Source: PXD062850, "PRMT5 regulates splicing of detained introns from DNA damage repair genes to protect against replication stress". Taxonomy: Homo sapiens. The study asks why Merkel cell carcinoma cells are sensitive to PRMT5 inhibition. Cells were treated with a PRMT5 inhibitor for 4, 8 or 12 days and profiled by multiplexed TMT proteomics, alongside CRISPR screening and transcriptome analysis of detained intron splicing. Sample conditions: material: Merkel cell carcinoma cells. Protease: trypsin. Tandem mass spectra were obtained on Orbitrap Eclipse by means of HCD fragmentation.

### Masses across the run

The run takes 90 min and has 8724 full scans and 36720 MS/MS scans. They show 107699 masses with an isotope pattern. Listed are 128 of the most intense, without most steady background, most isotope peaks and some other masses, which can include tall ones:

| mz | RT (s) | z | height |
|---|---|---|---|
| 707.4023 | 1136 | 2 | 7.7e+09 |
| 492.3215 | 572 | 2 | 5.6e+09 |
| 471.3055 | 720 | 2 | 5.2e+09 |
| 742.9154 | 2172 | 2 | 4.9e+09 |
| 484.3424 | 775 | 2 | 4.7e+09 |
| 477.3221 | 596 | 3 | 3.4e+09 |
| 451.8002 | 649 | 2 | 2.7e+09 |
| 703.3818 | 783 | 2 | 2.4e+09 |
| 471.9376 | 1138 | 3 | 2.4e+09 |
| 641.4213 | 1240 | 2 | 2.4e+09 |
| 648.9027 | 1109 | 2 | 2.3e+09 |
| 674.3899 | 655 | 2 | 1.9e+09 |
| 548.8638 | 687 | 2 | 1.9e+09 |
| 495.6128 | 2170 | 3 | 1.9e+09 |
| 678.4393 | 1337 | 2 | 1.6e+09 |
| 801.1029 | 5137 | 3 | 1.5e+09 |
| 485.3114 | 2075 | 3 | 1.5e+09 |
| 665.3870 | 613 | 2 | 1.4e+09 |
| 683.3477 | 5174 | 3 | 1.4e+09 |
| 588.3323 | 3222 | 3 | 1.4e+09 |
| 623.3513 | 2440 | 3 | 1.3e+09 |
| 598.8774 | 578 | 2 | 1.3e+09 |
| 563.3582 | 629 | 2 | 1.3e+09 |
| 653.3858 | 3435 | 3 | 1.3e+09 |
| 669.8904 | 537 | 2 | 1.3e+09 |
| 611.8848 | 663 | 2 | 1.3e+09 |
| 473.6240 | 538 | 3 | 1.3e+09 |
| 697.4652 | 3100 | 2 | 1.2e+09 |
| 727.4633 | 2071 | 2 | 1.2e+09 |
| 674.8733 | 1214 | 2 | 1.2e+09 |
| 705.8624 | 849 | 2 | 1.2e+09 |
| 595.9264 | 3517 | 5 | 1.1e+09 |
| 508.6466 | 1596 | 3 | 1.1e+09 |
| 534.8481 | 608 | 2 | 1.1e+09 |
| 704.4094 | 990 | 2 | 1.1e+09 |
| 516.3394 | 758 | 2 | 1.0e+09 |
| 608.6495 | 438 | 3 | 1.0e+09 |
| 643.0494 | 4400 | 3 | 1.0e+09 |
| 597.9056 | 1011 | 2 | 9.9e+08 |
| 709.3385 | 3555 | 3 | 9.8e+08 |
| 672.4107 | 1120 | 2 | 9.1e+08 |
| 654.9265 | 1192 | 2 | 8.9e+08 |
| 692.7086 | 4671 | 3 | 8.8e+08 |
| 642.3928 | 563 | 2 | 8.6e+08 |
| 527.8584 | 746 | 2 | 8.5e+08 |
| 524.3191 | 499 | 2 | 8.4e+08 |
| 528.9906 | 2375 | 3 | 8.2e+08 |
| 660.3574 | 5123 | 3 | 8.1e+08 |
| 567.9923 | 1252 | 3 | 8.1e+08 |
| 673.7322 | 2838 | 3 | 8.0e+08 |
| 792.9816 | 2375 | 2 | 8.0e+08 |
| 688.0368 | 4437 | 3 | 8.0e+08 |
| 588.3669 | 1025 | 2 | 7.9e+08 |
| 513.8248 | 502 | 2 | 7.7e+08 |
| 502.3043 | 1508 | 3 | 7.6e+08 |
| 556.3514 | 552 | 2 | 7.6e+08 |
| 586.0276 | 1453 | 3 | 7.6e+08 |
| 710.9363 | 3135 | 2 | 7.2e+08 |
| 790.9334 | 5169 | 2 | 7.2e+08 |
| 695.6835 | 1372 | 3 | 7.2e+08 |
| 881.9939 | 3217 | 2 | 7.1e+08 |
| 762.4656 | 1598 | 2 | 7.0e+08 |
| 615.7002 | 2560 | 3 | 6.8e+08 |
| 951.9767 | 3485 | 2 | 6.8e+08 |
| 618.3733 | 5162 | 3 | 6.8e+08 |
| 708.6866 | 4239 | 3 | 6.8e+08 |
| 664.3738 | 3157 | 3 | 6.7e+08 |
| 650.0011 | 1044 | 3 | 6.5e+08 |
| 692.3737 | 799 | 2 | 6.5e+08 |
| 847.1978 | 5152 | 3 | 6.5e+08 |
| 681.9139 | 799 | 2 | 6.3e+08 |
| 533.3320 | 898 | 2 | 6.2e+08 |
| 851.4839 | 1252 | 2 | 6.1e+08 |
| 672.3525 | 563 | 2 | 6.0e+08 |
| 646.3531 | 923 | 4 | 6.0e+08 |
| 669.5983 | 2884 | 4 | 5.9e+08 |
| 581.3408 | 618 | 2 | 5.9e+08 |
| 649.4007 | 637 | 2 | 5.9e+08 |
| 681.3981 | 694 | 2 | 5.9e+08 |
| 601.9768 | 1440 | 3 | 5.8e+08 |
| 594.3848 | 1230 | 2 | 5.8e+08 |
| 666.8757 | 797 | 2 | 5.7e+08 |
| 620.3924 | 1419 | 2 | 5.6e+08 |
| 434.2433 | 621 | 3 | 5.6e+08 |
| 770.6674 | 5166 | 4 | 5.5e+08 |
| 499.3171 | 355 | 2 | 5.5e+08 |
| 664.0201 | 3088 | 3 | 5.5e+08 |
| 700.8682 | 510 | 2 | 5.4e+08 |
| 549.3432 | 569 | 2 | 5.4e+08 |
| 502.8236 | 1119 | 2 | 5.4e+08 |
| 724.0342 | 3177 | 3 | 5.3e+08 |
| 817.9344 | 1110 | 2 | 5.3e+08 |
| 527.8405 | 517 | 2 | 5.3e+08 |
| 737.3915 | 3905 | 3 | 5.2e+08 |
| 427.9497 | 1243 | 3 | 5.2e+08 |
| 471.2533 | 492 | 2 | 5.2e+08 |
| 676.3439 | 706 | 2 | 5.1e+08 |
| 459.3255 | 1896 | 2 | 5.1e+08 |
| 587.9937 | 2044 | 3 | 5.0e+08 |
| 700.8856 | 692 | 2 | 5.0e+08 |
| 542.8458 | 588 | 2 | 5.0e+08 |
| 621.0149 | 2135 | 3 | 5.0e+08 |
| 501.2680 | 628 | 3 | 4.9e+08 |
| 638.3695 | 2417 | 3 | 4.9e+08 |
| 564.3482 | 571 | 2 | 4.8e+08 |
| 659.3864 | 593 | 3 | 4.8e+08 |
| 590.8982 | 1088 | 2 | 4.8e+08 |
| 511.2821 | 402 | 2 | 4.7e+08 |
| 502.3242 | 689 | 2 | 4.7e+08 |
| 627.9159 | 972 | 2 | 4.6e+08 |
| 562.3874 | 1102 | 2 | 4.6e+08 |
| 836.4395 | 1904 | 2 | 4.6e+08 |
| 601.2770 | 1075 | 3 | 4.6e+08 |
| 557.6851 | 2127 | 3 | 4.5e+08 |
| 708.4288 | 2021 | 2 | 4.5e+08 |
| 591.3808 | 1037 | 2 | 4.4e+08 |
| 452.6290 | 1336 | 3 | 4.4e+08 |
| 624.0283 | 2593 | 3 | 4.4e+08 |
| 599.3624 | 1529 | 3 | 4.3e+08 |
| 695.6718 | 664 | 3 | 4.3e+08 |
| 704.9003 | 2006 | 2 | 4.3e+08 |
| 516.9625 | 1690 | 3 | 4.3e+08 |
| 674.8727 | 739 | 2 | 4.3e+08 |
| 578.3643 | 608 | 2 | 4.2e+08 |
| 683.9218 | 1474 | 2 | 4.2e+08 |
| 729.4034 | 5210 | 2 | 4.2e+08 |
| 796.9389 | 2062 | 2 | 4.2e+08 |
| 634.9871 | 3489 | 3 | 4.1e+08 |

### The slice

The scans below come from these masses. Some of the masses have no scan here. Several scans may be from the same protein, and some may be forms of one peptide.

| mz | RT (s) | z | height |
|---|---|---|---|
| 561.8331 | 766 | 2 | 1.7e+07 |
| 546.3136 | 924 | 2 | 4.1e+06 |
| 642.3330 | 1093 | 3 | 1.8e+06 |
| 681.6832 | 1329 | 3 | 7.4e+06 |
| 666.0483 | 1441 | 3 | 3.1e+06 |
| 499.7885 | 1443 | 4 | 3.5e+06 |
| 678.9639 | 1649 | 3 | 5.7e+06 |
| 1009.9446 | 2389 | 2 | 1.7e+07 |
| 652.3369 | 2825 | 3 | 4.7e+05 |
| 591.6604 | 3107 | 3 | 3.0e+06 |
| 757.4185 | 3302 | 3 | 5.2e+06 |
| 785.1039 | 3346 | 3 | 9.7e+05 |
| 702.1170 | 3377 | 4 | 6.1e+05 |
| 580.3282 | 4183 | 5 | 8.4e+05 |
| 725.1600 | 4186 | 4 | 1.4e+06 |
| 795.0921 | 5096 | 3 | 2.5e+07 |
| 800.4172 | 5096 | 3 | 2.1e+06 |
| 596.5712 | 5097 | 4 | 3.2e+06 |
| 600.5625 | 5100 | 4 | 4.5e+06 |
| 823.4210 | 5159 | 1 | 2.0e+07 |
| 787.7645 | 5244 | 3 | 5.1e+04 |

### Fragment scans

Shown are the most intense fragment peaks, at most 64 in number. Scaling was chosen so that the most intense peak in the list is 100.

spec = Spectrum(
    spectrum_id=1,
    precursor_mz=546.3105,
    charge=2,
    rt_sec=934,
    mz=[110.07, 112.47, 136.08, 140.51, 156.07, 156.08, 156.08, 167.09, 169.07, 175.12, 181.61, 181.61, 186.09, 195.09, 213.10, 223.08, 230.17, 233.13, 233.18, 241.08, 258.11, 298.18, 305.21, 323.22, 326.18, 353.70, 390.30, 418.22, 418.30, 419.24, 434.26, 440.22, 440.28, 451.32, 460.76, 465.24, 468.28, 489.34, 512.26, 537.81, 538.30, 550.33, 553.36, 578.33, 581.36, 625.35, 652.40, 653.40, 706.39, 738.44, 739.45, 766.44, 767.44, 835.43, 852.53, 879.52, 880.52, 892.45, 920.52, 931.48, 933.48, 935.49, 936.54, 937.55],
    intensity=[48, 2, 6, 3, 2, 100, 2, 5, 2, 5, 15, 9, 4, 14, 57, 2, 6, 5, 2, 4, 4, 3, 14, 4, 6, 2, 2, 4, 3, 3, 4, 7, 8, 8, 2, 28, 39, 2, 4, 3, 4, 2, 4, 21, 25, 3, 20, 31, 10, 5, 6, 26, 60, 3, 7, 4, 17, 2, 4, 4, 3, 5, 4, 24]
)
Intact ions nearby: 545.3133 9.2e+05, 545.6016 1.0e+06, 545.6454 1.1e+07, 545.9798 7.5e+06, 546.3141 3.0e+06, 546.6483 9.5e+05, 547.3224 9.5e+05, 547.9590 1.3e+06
Plausible peptides:
  (+304.21)-YIANLGH 0.99
Protein: Uroporphyrinogen decarboxylase (UROD, P06132)
Peaks accounted for: 110.07 imm. H, 136.08 imm. Y, 156.08 y1, 186.09 internal AN, 195.09 y2-H2O, 213.10 y2, 305.21 tag ion, 326.18 y3, 440.22 y4, 440.28 a1, 468.28 b1, 553.36 a2, 581.36 b2, 652.40 b3, 738.44 a4, 766.44 b4, 879.52 b5, 936.54 b6

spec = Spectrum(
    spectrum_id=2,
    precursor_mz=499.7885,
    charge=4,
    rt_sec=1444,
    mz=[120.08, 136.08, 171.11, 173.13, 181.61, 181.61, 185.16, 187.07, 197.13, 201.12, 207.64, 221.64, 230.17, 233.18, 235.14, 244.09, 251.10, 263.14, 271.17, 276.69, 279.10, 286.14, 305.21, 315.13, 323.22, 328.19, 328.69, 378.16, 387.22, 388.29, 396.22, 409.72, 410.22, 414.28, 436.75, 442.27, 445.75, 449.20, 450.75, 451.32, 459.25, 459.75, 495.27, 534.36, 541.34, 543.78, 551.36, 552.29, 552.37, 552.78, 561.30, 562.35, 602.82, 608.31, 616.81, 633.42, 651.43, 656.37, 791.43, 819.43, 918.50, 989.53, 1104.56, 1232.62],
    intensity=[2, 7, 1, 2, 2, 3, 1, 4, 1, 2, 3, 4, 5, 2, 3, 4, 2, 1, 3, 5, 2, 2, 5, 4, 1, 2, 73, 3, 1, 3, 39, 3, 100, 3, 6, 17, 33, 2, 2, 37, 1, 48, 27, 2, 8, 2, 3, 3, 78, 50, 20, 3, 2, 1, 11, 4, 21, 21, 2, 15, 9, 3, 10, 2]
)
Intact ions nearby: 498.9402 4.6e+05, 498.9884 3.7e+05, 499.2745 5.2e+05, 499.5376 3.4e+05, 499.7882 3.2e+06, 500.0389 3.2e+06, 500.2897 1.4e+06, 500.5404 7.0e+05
Plausible peptides:
  (+304.21)-HVDYVADQIVTK(+304.21) 0.99
Protein: DNA topoisomerase 2-alpha (TOP2A, P11388)
Peaks accounted for: 136.08 imm. Y, 171.11 internal VA, 173.13 internal VT-CO, 187.07 internal AD, 201.12 internal VT, 221.64 b1²⁺, 235.14 internal YV-CO, 244.09 internal DQ, 251.10 internal DY-CO, 263.14 internal YV, 271.17 b2²⁺, 276.69 y2²⁺, 279.10 internal DY, 286.14 internal VAD, 305.21 tag ion, 315.13 internal ADQ, 328.69 b3²⁺, 378.16 internal VDY, 410.22 b4²⁺, 414.28 a1, 442.27 b1, 449.20 internal DYVA, 450.75 b5-H2O²⁺, 451.32 y1, 459.75 b5²⁺, 495.27 b6²⁺, 534.36 y2-H2O, 541.34 b2, 543.78 b7-H2O²⁺, 552.37 y2, 552.78 b7²⁺, 608.31 b8-NH3²⁺, 616.81 b8²⁺, 633.42 y3-H2O, 651.43 y3, 656.37 b3, 791.43 a4, 819.43 b4, 918.50 b5, 989.53 b6, 1104.56 b7, 1232.62 b8

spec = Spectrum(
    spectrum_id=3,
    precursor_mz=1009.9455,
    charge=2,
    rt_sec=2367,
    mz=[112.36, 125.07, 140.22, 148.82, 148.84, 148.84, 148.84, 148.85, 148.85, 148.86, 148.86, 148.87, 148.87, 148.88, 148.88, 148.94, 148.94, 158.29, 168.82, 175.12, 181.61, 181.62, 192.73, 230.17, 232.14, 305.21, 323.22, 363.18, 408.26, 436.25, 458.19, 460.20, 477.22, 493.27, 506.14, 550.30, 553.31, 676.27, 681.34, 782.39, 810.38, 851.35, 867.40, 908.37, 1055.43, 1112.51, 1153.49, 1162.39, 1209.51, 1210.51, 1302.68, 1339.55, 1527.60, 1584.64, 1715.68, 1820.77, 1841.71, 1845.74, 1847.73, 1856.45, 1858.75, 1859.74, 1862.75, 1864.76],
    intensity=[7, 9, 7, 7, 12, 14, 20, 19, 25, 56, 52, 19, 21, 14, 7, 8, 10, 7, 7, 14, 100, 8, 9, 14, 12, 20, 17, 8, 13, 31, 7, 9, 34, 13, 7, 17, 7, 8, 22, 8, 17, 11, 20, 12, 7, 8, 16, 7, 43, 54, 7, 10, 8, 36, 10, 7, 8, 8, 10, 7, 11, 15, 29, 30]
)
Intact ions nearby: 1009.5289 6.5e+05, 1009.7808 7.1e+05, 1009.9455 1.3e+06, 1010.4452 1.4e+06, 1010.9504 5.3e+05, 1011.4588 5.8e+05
Plausible peptides:
  (+304.21)-MGGMEGPFGGGMENMGR 0.99
Protein: Heterogeneous nuclear ribonucleoprotein M (HNRNPM, P52272)
Peaks accounted for: 175.12 y1, 232.14 y2, 305.21 tag ion, 363.18 y3, 408.26 a1, 436.25 b1, 460.20 y4-NH3, 477.22 y4, 493.27 b2, 550.30 b3, 681.34 b4, 782.39 a5, 810.38 b5, 851.35 y8, 867.40 b6, 908.37 y9, 1055.43 y10, 1209.51 y12, 1210.51 y12 isotope

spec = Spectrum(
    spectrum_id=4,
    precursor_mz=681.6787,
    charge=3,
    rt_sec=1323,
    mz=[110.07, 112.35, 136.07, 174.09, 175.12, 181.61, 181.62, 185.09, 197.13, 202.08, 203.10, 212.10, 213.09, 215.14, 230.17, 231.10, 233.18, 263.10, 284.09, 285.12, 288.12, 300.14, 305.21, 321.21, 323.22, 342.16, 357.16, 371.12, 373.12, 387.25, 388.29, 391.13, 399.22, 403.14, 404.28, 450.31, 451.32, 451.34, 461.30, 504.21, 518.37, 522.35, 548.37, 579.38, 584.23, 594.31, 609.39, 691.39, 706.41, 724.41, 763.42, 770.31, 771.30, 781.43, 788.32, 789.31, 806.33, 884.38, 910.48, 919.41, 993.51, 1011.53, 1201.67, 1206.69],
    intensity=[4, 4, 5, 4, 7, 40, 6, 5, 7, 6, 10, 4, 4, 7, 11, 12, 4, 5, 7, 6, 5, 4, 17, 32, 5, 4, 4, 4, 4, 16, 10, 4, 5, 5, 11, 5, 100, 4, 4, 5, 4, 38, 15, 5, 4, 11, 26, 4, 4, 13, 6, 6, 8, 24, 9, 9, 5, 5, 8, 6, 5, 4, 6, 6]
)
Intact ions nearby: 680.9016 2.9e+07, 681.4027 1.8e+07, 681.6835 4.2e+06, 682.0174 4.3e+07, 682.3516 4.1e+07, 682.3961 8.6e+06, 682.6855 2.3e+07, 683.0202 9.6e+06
Plausible peptides:
  NSTEC(+57.02)TLILTEGDSAK(+304.21) 0.99
Protein: DNA topoisomerase 2-alpha (TOP2A, P11388)
Peaks accounted for: 174.09 a2, 197.13 internal TL-H2O, 202.08 b2, 203.10 internal TE-CO, 213.09 internal TE-H2O, 215.14 internal TL, 231.10 internal TE, 285.12 b3-H2O, 288.12 internal TEG, 305.21 tag ion, 373.12 internal TEC(+57.02)-H2O, 391.13 internal TEC(+57.02), 403.14 internal TEGD, 451.32 y1, 504.21 internal EC(+57.02)TL, 522.35 y2, 609.39 y3, 706.41 y4-H2O, 724.41 y4, 763.42 y5-H2O, 781.43 y5, 788.32 b7-H2O, 789.31 b7-NH3, 806.33 b7, 910.48 y6, 919.41 b8, 993.51 y7-H2O, 1011.53 y7

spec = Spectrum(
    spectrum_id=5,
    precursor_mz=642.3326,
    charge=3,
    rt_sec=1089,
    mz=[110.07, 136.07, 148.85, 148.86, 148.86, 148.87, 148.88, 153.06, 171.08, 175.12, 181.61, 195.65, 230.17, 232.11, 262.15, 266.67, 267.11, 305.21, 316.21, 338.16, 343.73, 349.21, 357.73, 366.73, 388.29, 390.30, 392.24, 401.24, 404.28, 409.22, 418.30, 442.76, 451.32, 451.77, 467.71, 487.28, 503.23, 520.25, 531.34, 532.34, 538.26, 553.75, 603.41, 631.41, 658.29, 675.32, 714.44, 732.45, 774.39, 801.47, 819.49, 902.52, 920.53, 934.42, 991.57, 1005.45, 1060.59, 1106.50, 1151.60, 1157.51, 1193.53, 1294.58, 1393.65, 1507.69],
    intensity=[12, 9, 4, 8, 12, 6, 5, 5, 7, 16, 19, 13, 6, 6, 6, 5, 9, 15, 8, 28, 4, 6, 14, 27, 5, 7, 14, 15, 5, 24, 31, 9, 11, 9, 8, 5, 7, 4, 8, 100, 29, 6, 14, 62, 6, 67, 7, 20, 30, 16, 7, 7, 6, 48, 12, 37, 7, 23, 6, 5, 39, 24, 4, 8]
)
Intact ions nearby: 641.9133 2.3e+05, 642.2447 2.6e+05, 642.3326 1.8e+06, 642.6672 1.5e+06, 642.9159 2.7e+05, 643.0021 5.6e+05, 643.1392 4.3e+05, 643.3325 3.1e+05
Plausible peptides:
  (+304.21)-INVTSTAC(+57.02)VHEFSR 0.99
Protein: RAB11-binding protein RELCH (RELCH, Q9P260)
Peaks accounted for: 110.07 imm. H, 175.12 y1, 262.15 y2, 267.11 internal HE, 305.21 tag ion, 338.16 y5²⁺, 390.30 a1, 409.22 y3, 418.30 b1, 467.71 y7²⁺, 503.23 y8²⁺, 520.25 y4-H2O, 532.34 b2, 538.26 y4, 553.75 y9²⁺, 603.41 a3, 631.41 b3, 658.29 y5-NH3, 675.32 y5, 714.44 b4-H2O, 732.45 b4, 774.39 y6, 801.47 b5-H2O, 819.49 b5, 902.52 b6-H2O, 920.53 b6, 934.42 y7, 991.57 b7, 1005.45 y8, 1106.50 y9, 1151.60 b8, 1193.53 y10, 1294.58 y11, 1393.65 y12, 1507.69 y13

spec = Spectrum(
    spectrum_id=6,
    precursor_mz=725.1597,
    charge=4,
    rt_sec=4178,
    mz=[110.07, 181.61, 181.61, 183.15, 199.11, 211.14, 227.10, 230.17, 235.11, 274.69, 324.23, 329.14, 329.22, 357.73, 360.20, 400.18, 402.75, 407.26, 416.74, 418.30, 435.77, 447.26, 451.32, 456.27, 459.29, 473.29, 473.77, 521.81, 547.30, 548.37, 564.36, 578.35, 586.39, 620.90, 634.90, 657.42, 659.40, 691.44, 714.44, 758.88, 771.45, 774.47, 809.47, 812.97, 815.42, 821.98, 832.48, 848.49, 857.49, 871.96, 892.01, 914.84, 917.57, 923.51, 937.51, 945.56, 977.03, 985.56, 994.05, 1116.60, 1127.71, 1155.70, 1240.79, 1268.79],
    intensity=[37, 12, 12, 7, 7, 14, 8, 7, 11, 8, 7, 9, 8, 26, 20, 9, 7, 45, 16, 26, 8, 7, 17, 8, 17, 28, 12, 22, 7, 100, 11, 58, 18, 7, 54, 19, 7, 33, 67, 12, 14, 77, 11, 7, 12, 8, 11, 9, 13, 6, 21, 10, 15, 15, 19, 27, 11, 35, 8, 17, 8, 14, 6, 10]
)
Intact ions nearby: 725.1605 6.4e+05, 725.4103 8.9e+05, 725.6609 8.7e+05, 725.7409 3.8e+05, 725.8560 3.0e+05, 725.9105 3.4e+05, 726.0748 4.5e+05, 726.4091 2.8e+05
Plausible peptides:
  (+304.21)-REELIPLILC(+57.02)TAC(+57.02)LHPEPK(+304.21) 0.99
Protein: RAB11-binding protein RELCH (RELCH, Q9P260)
Peaks accounted for: 110.07 imm. H, 183.15 internal IP-CO, 199.11 internal PE-CO, 211.14 internal IP, 227.10 internal PE, 274.69 y2²⁺, 324.23 internal LIP, 360.20 b3²⁺, 416.74 b4²⁺, 447.26 y5-H2O²⁺, 451.32 y1, 456.27 y5²⁺, 473.29 b5²⁺, 521.81 b6²⁺, 548.37 y2, 578.35 b7²⁺, 634.90 b8²⁺, 659.40 y3-H2O, 691.44 b9²⁺, 758.88 y10²⁺, 771.45 b10²⁺, 774.47 y4, 812.97 b11-H2O²⁺, 815.42 y11²⁺, 821.98 b11²⁺, 832.48 b4, 848.49 b12-H2O²⁺, 857.49 b12²⁺, 871.96 y12²⁺, 917.57 a5, 937.51 b13²⁺, 945.56 b5, 977.03 y14²⁺, 994.05 b14²⁺, 1127.71 a7, 1155.70 b7, 1240.79 a8, 1268.79 b8

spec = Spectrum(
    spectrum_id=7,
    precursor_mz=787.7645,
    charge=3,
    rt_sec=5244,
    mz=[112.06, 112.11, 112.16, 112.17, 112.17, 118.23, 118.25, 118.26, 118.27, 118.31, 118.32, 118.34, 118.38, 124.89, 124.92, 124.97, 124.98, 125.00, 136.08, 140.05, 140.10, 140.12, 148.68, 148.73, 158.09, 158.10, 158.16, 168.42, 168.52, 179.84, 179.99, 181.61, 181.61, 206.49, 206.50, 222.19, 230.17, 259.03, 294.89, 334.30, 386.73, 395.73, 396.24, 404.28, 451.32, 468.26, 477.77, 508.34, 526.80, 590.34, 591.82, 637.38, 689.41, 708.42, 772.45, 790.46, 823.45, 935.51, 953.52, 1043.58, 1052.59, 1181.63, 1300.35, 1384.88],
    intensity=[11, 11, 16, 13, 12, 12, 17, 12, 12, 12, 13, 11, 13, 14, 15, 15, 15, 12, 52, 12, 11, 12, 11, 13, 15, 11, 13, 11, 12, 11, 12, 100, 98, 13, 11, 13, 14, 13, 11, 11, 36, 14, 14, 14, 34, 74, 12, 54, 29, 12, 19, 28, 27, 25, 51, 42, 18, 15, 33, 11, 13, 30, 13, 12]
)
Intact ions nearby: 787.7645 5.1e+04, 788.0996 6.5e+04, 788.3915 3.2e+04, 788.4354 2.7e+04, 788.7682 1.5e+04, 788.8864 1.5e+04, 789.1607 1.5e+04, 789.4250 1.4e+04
Plausible peptides:
  (+304.21)-VGEVTYVELLMDAEGK(+304.21) 0.99
Protein: Heterogeneous nuclear ribonucleoprotein M (HNRNPM, P52272)
Peaks accounted for: 136.08 imm. Y, 404.28 b1, 451.32 y1, 508.34 y2, 590.34 b3, 637.38 y3, 689.41 b4, 708.42 y4, 772.45 b5-H2O, 790.46 b5, 823.45 y5, 935.51 b6-H2O, 953.52 b6, 1052.59 b7, 1181.63 b8

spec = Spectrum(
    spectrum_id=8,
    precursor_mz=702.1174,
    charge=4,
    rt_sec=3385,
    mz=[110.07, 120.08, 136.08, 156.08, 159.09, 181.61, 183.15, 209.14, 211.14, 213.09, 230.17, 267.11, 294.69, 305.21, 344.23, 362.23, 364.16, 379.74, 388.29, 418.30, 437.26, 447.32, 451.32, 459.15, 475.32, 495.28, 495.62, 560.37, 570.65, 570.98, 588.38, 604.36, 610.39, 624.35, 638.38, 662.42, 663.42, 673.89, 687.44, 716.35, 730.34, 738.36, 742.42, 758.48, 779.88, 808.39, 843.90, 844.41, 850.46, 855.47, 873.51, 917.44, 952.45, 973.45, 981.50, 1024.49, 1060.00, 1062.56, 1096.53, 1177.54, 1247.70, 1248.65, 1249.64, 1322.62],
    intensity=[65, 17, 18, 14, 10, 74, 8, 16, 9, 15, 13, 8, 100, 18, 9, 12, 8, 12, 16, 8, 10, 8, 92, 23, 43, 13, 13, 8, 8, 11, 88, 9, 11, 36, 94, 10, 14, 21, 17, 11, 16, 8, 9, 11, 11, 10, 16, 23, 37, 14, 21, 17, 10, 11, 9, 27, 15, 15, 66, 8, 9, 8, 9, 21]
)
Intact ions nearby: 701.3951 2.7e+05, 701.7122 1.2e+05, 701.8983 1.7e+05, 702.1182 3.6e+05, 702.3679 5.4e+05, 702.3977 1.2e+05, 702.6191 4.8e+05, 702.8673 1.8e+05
Plausible peptides:
  (+304.21)-GLYPDMDPEHVGAFVDAVHK(+304.21) 0.99
Protein: Uroporphyrinogen decarboxylase (UROD, P06132)
Peaks accounted for: 110.07 imm. H, 120.08 imm. F, 136.08 imm. Y, 213.09 internal PD, 267.11 internal EH, 294.69 y2²⁺, 305.21 tag ion, 344.23 y3²⁺, 362.23 b1, 364.16 internal PEH, 379.74 y4²⁺, 437.26 y5²⁺, 447.32 a2, 451.32 y1, 459.15 internal PDMD, 475.32 b2, 495.28 y11³⁺, 495.62 y11³⁺ isotope, 570.65 y13³⁺, 570.98 y13³⁺ isotope, 588.38 y2, 610.39 a3, 624.35 y9²⁺, 638.38 b3, 673.89 y10²⁺, 687.44 y3, 730.34 b10²⁺, 742.42 y11²⁺, 758.48 y4, 779.88 b11²⁺, 808.39 b12²⁺, 843.90 b13²⁺, 844.41 b13²⁺ isotope, 850.46 b5, 855.47 y13²⁺, 873.51 y5, 917.44 b14²⁺, 981.50 b6, 1024.49 b16²⁺, 1060.00 b17²⁺, 1096.53 b7, 1247.70 y9, 1322.62 b9

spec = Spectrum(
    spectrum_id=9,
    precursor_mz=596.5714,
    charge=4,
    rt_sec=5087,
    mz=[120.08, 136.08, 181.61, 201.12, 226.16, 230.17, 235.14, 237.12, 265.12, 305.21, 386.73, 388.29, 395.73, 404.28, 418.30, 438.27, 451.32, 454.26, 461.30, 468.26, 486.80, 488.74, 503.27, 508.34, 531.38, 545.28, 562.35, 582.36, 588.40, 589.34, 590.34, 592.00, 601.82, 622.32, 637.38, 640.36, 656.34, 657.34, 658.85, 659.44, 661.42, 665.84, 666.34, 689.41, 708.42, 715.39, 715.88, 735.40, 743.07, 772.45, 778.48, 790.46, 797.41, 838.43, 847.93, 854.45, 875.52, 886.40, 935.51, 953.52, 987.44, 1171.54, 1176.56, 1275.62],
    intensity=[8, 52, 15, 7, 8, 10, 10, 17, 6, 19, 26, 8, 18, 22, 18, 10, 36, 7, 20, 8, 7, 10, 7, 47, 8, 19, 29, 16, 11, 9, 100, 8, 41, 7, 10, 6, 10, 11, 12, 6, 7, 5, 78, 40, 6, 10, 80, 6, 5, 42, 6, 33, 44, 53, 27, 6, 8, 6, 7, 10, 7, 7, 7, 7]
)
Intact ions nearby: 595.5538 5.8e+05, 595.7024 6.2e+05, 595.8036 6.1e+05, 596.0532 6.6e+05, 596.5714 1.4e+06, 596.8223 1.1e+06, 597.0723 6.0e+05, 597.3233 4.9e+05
Relative to scan 7, the neutral mass is about 21.98 Da heavier. The peaks in common include that scan's b3, b4, b5, b6, y1, y2, y3 and y4.
Plausible peptides:
  (+304.21)-VGEVTYVELLMDAEGK(+304.21) plus a sodium ion in place of a proton (+21.982 Da), site not determined 0.90
Protein: Heterogeneous nuclear ribonucleoprotein M (HNRNPM, P52272)
Peaks accounted for: 136.08 imm. Y, 201.12 internal VT, 226.16 y1²⁺, 237.12 internal TY-CO, 265.12 internal TY, 305.21 tag ion, 404.28 b1, 451.32 y1, 461.30 b2, 488.74 y6²⁺, 508.34 y2, 545.28 y7²⁺, 562.35 a3, 590.34 b3, 601.82 y8²⁺, 637.38 y3, 657.34 y9-H2O²⁺, 661.42 a4, 666.34 y9²⁺, 689.41 b4, 708.42 y4, 715.88 y10²⁺, 772.45 b5-H2O, 790.46 b5, 797.41 y11²⁺, 847.93 y12²⁺, 935.51 b6-H2O, 953.52 b6

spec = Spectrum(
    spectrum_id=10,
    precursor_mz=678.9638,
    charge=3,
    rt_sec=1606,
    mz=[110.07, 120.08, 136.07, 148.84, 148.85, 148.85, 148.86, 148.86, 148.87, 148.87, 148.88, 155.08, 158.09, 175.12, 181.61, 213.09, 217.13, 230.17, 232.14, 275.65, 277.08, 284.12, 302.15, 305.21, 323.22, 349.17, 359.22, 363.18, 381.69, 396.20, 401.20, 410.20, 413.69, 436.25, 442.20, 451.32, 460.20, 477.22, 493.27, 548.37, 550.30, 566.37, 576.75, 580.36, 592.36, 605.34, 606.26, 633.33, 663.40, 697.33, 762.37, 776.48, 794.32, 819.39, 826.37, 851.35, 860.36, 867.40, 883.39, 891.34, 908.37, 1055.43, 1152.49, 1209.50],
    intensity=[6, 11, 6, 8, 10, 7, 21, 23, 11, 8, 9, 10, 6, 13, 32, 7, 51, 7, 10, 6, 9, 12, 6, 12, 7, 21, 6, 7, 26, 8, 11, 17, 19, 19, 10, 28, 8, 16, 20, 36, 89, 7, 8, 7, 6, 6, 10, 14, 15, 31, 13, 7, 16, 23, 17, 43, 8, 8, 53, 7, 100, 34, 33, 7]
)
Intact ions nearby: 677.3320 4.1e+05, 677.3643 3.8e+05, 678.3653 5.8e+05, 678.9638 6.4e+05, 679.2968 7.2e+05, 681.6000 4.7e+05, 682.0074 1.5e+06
Compared with scan 3, the neutral mass is about 15.99 Da heavier. Recurring here: scan 3's y1, y2, y3, y4, y8, y9, y10 and y12. Moved by the same mass: scan 3's b4 to 697.33, b5 to 826.37, b6 to 883.39.
Plausible peptides:
  (+304.21)-MGGM(+15.99)EGPFGGGMENMGR 0.99
Protein: Heterogeneous nuclear ribonucleoprotein M (HNRNPM, P52272)
Peaks accounted for: 120.08 imm. F, 155.08 internal GP, 158.09 y1-NH3, 175.12 y1, 232.14 y2, 277.08 internal M(+15.99)E, 284.12 internal EGP, 302.15 internal GPF, 305.21 tag ion, 363.18 y3, 436.25 b1, 460.20 y4-NH3, 477.22 y4, 493.27 b2, 550.30 b3, 576.75 y11²⁺, 606.26 y5, 633.33 b4-CH4SO, 697.33 b4, 762.37 b5-CH4SO, 794.32 y7, 819.39 b6-CH4SO, 826.37 b5, 851.35 y8, 883.39 b6, 891.34 y9-NH3, 908.37 y9, 1055.43 y10, 1152.49 y11, 1209.50 y12

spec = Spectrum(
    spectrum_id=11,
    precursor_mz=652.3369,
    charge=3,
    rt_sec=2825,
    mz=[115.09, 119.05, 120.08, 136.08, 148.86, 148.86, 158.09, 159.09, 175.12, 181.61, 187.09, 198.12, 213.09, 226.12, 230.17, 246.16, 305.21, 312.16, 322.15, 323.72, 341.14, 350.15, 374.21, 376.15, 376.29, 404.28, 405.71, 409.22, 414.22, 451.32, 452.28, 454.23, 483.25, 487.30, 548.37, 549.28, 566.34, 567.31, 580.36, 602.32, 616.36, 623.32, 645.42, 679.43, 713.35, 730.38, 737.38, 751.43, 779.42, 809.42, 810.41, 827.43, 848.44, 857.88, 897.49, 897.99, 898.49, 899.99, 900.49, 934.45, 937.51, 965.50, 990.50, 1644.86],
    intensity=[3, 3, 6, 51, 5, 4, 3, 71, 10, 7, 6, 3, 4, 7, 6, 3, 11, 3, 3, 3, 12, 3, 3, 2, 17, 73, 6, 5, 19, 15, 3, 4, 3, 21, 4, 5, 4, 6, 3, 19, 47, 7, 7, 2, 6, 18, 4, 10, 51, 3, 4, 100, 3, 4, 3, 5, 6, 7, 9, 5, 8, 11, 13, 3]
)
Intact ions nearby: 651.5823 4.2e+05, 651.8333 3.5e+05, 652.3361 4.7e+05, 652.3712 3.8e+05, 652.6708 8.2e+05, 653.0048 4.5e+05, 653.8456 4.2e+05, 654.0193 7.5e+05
Plausible peptides:
  (+304.21)-VPDYWYPQDLQAR 0.99
Protein: Glutathione S-transferase theta-1 (GSTT1, P30711)
Peaks accounted for: 136.08 imm. Y, 158.09 y1-NH3, 159.09 imm. W, 175.12 y1, 198.12 internal PQ-CO, 213.09 internal PD, 226.12 internal PQ, 246.16 y2, 305.21 tag ion, 322.15 internal YW-CO, 341.14 internal PQD, 350.15 internal YW, 374.21 y3, 376.15 internal PDY, 376.29 a1, 404.28 b1, 405.71 y7-NH3²⁺, 414.22 y7²⁺, 454.23 internal PQDL, 487.30 y4, 602.32 y5, 616.36 b3, 713.35 y6-NH3, 730.38 y6, 751.43 a4, 779.42 b4, 809.42 y7-H2O, 810.41 y7-NH3, 827.43 y7, 937.51 a5, 965.50 b5, 990.50 y8

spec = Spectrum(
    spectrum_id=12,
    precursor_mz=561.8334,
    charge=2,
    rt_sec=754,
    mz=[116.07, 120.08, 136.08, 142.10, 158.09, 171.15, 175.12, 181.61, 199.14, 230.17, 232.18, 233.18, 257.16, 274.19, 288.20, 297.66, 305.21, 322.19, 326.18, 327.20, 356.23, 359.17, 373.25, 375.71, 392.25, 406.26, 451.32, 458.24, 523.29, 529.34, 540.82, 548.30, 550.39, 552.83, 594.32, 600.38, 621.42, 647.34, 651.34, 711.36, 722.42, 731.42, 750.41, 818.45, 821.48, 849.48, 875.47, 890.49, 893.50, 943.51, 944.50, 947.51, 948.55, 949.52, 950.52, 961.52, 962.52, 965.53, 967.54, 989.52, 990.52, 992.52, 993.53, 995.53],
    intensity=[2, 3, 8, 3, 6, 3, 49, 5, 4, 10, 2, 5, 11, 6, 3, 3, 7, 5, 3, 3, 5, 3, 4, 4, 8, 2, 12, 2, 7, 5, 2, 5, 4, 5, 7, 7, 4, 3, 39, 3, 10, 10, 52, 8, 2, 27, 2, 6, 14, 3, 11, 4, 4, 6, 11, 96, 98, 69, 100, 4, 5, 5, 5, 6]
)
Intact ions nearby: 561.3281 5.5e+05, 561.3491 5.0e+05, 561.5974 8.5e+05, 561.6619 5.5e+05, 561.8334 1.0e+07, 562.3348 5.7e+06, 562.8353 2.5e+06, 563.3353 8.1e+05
Plausible peptides:
  (+304.21)-SMAGVVVR 0.99
Protein: Heterogeneous nuclear ribonucleoprotein M (HNRNPM, P52272)
Peaks accounted for: 158.09 y1-NH3, 175.12 y1, 257.16 y2-NH3, 274.19 y2, 305.21 tag ion, 327.20 internal AGVV, 356.23 y3-NH3, 359.17 internal MAGV, 373.25 y3, 392.25 b1, 523.29 b2, 529.34 y5, 552.83 parent-H2O²⁺, 594.32 b3, 600.38 y6, 651.34 b4, 722.42 a5, 731.42 y7, 750.41 b5, 821.48 a6, 849.48 b6, 948.55 b7

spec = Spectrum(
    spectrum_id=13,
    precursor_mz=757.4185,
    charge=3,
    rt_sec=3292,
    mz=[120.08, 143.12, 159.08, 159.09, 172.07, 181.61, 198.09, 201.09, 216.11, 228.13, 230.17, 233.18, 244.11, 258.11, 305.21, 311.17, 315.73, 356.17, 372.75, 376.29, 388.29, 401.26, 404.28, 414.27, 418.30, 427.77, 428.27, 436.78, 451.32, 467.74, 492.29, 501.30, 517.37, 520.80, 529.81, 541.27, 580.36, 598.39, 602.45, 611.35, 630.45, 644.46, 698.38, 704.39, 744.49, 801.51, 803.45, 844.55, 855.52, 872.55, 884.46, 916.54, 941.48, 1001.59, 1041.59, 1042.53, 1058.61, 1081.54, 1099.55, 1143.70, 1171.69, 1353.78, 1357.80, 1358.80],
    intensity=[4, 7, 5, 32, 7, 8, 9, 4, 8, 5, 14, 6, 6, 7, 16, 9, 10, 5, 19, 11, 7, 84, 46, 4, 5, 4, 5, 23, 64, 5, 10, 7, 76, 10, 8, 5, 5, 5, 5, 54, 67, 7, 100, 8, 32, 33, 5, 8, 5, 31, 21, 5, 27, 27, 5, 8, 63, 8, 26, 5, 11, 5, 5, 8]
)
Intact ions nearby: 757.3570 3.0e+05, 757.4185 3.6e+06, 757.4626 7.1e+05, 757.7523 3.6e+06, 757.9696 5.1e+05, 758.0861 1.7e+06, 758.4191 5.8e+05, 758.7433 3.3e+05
Plausible peptides:
  (+304.21)-VLINGAEGIGTGWSC(+57.02)K(+304.21) 0.99
Protein: DNA topoisomerase 2-alpha (TOP2A, P11388)
Peaks accounted for: 159.08 internal GT, 159.09 imm. W, 172.07 internal NG, 201.09 internal AE, 216.11 internal GW-CO, 228.13 internal IN, 244.11 internal GW, 258.11 internal GAE, 305.21 tag ion, 376.29 a1, 404.28 b1, 451.32 y1, 517.37 b2, 541.27 y7-H2O²⁺, 602.45 a3, 611.35 y2, 630.45 b3, 698.38 y3, 744.49 b4, 801.51 b5, 844.55 a6, 855.52 b6-NH3, 872.55 b6, 884.46 y4, 941.48 y5, 1001.59 b7, 1041.59 b8-NH3, 1042.53 y6, 1058.61 b8, 1081.54 y7-H2O, 1099.55 y7, 1143.70 a9, 1171.69 b9

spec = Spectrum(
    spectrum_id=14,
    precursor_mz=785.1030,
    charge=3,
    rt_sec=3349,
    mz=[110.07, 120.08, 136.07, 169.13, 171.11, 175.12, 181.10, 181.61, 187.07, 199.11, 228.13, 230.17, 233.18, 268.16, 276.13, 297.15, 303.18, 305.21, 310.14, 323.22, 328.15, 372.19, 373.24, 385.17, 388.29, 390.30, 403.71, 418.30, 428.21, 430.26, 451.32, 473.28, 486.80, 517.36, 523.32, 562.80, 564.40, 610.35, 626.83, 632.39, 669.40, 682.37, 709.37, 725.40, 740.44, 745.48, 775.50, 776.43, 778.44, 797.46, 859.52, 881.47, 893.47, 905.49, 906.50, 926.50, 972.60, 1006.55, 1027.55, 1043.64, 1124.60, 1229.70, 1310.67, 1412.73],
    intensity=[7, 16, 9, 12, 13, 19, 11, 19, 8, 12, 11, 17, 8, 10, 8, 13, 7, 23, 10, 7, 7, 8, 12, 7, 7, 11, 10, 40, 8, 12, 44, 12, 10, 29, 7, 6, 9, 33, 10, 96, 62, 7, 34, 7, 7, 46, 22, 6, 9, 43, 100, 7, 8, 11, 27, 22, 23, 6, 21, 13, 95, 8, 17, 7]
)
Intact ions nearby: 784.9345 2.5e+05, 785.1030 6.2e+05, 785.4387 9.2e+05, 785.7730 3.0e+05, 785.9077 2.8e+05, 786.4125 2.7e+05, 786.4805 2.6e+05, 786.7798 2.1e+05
Plausible peptides:
  (+304.21)-LVDLNLAGEPTEGAPVAVQR 0.99
Protein: Frizzled-3 (FZD3, Q9NPG1)
Peaks accounted for: 171.11 internal VA, 175.12 y1, 181.10 internal PT-H2O, 187.07 internal GE, 199.11 internal PT, 228.13 internal LN, 268.16 internal APV, 303.18 y2, 305.21 tag ion, 310.14 internal EPT-H2O, 328.15 internal EPT, 385.17 internal GEPT, 390.30 a1, 418.30 b1, 473.28 y4, 517.36 b2, 562.80 y11²⁺, 632.39 b3, 669.40 y6, 740.44 y7, 745.48 b4, 797.46 y8, 859.52 b5, 926.50 y9, 972.60 b6, 1027.55 y10, 1043.64 b7, 1124.60 y11, 1229.70 b9, 1310.67 y13

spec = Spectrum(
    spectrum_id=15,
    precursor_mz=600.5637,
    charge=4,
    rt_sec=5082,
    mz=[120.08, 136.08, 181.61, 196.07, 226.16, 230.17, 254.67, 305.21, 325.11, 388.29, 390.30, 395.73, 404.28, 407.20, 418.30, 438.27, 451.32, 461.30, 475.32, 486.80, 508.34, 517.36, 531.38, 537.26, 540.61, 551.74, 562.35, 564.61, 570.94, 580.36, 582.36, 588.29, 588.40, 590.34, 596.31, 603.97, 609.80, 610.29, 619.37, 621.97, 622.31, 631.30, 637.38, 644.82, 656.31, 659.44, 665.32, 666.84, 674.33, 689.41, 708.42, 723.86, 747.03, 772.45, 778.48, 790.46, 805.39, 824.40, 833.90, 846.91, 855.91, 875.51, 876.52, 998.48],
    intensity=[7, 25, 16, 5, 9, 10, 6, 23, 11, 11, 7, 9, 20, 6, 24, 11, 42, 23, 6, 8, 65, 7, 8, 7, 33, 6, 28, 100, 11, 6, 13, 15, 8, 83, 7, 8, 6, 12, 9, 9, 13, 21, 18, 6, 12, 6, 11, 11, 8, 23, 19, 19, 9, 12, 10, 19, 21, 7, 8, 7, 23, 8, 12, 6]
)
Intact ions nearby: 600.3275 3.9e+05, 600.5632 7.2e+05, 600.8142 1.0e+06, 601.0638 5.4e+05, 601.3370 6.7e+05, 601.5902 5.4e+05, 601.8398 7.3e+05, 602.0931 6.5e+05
Against scan 7, this peptide measures about 37.95 Da heavier. The peaks in common include scan 7's b1, b3, b4, b5, y1, y2, y3 and y4.
Plausible peptides:
  (+304.21)-VGEVTYVELLMDAEGK(+304.21) with a potassium ion in place of a proton (+37.956 Da) (unlocalised) 0.90
Protein: Heterogeneous nuclear ribonucleoprotein M (HNRNPM, P52272)
Peaks accounted for: 136.08 imm. Y, 226.16 y1²⁺, 254.67 y2²⁺, 305.21 tag ion, 404.28 b1, 451.32 y1, 461.30 b2, 508.34 y2, 562.35 a3, 590.34 b3, 596.31 parent-NH3⁴⁺, 619.37 y3-H2O, 637.38 y3, 665.32 y9-H2O²⁺, 674.33 y9²⁺, 689.41 b4, 708.42 y4, 723.86 y10²⁺, 772.45 b5-H2O, 790.46 b5, 805.39 y11²⁺, 846.91 y12-H2O²⁺, 855.91 y12²⁺, 998.48 y15²⁺

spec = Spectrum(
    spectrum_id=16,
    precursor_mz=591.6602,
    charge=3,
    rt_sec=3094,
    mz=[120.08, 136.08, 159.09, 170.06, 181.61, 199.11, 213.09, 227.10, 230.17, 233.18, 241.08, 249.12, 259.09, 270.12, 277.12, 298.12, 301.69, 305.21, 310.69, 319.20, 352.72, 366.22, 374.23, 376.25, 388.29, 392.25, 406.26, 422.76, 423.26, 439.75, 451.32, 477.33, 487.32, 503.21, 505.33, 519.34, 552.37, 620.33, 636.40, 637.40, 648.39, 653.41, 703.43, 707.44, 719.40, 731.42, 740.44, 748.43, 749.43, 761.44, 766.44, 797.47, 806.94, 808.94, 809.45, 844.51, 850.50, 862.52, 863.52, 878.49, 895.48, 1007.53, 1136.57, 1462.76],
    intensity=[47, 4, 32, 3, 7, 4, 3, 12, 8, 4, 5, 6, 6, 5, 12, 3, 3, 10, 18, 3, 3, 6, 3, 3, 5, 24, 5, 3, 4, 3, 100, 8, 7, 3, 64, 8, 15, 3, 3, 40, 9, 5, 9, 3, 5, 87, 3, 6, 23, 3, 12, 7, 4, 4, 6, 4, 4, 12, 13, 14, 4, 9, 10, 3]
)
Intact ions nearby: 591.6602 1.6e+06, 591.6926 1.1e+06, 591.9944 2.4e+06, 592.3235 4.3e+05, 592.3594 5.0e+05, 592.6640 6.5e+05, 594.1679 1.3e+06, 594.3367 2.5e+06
Plausible peptides:
  (+304.21)-SLPEFEEWK(+304.21) 0.99
Protein: DNA topoisomerase 2-alpha (TOP2A, P11388)
Peaks accounted for: 120.08 imm. F, 159.09 imm. W, 199.11 internal PE-CO, 227.10 internal PE, 241.08 internal EE-H2O, 249.12 internal EF-CO, 259.09 internal EE, 277.12 internal EF, 305.21 tag ion, 310.69 y2-NH3²⁺, 319.20 y2²⁺, 392.25 b1, 451.32 y1, 477.33 a2, 487.32 b2-H2O, 503.21 internal PEFE, 505.33 b2, 637.40 y2, 703.43 a4, 731.42 b4, 748.43 y3-H2O, 766.44 y3, 850.50 a5, 878.49 b5, 895.48 y4, 1007.53 b6, 1136.57 b7

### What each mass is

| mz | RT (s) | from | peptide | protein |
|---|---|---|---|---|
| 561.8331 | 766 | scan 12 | (+304.21)-SMAGVVVR | HNRNPM |
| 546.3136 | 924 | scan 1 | (+304.21)-YIANLGH | UROD |
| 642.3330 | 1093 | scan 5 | (+304.21)-INVTSTAC(+57.02)VHEFSR | RELCH |
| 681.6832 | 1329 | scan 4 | NSTEC(+57.02)TLILTEGDSAK(+304.21) | TOP2A |
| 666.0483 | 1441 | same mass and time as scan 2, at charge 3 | (+304.21)-HVDYVADQIVTK(+304.21) | TOP2A |
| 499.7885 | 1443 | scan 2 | (+304.21)-HVDYVADQIVTK(+304.21) | TOP2A |
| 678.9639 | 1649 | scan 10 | (+304.21)-MGGM(+15.99)EGPFGGGMENMGR | HNRNPM |
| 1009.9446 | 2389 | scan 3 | (+304.21)-MGGMEGPFGGGMENMGR | HNRNPM |
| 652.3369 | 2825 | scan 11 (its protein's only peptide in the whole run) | (+304.21)-VPDYWYPQDLQAR | GSTT1 (rests on one peptide) |
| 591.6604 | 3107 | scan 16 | (+304.21)-SLPEFEEWK(+304.21) | TOP2A |
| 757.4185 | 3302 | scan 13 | (+304.21)-VLINGAEGIGTGWSC(+57.02)K(+304.21) | TOP2A |
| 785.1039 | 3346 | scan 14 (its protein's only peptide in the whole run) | (+304.21)-LVDLNLAGEPTEGAPVAVQR | FZD3 (rests on one peptide) |
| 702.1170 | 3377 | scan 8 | (+304.21)-GLYPDMDPEHVGAFVDAVHK(+304.21) | UROD |
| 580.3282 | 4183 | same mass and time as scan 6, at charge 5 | (+304.21)-REELIPLILC(+57.02)TAC(+57.02)LHPEPK(+304.21) | RELCH |
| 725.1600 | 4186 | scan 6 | (+304.21)-REELIPLILC(+57.02)TAC(+57.02)LHPEPK(+304.21) | RELCH |
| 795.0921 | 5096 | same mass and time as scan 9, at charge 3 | (+304.21)-VGEVTYVELLMDAEGK(+304.21) with a sodium ion in place of a proton (+21.982 Da); the site is not settled | HNRNPM |
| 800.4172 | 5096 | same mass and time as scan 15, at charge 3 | (+304.21)-VGEVTYVELLMDAEGK(+304.21) plus a potassium ion in place of a proton (+37.956 Da), site not determined | HNRNPM |
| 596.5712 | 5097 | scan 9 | (+304.21)-VGEVTYVELLMDAEGK(+304.21) + a sodium ion in place of a proton (+21.982 Da) (site open) | HNRNPM |
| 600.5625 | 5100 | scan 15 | (+304.21)-VGEVTYVELLMDAEGK(+304.21) with a potassium ion in place of a proton (+37.956 Da) (unlocalised) | HNRNPM |
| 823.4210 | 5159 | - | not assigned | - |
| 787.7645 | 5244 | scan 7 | (+304.21)-VGEVTYVELLMDAEGK(+304.21) | HNRNPM |

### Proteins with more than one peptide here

- Scans 1 and 8: 2 peptides of Uroporphyrinogen decarboxylase (UROD, P06132). These scans cover residues 333-359 of its 367 residues.
- Scans 2, 4, 13 and 16: 4 peptides of DNA topoisomerase 2-alpha (TOP2A, P11388). These scans cover residues 325-336, 451-466, 591-599 and 848-863 of its 1531 residues.
- Scans 3, 7, 9, 10, 12 and 15: 3 peptides of Heterogeneous nuclear ribonucleoprotein M (HNRNPM, P52272). These scans cover residues 95-110, 225-232 and 346-362 of its 730 residues.
- Scans 5 and 6: 2 peptides of RAB11-binding protein RELCH (RELCH, Q9P260). These scans cover residues 539-557 and 847-860 of its 1216 residues.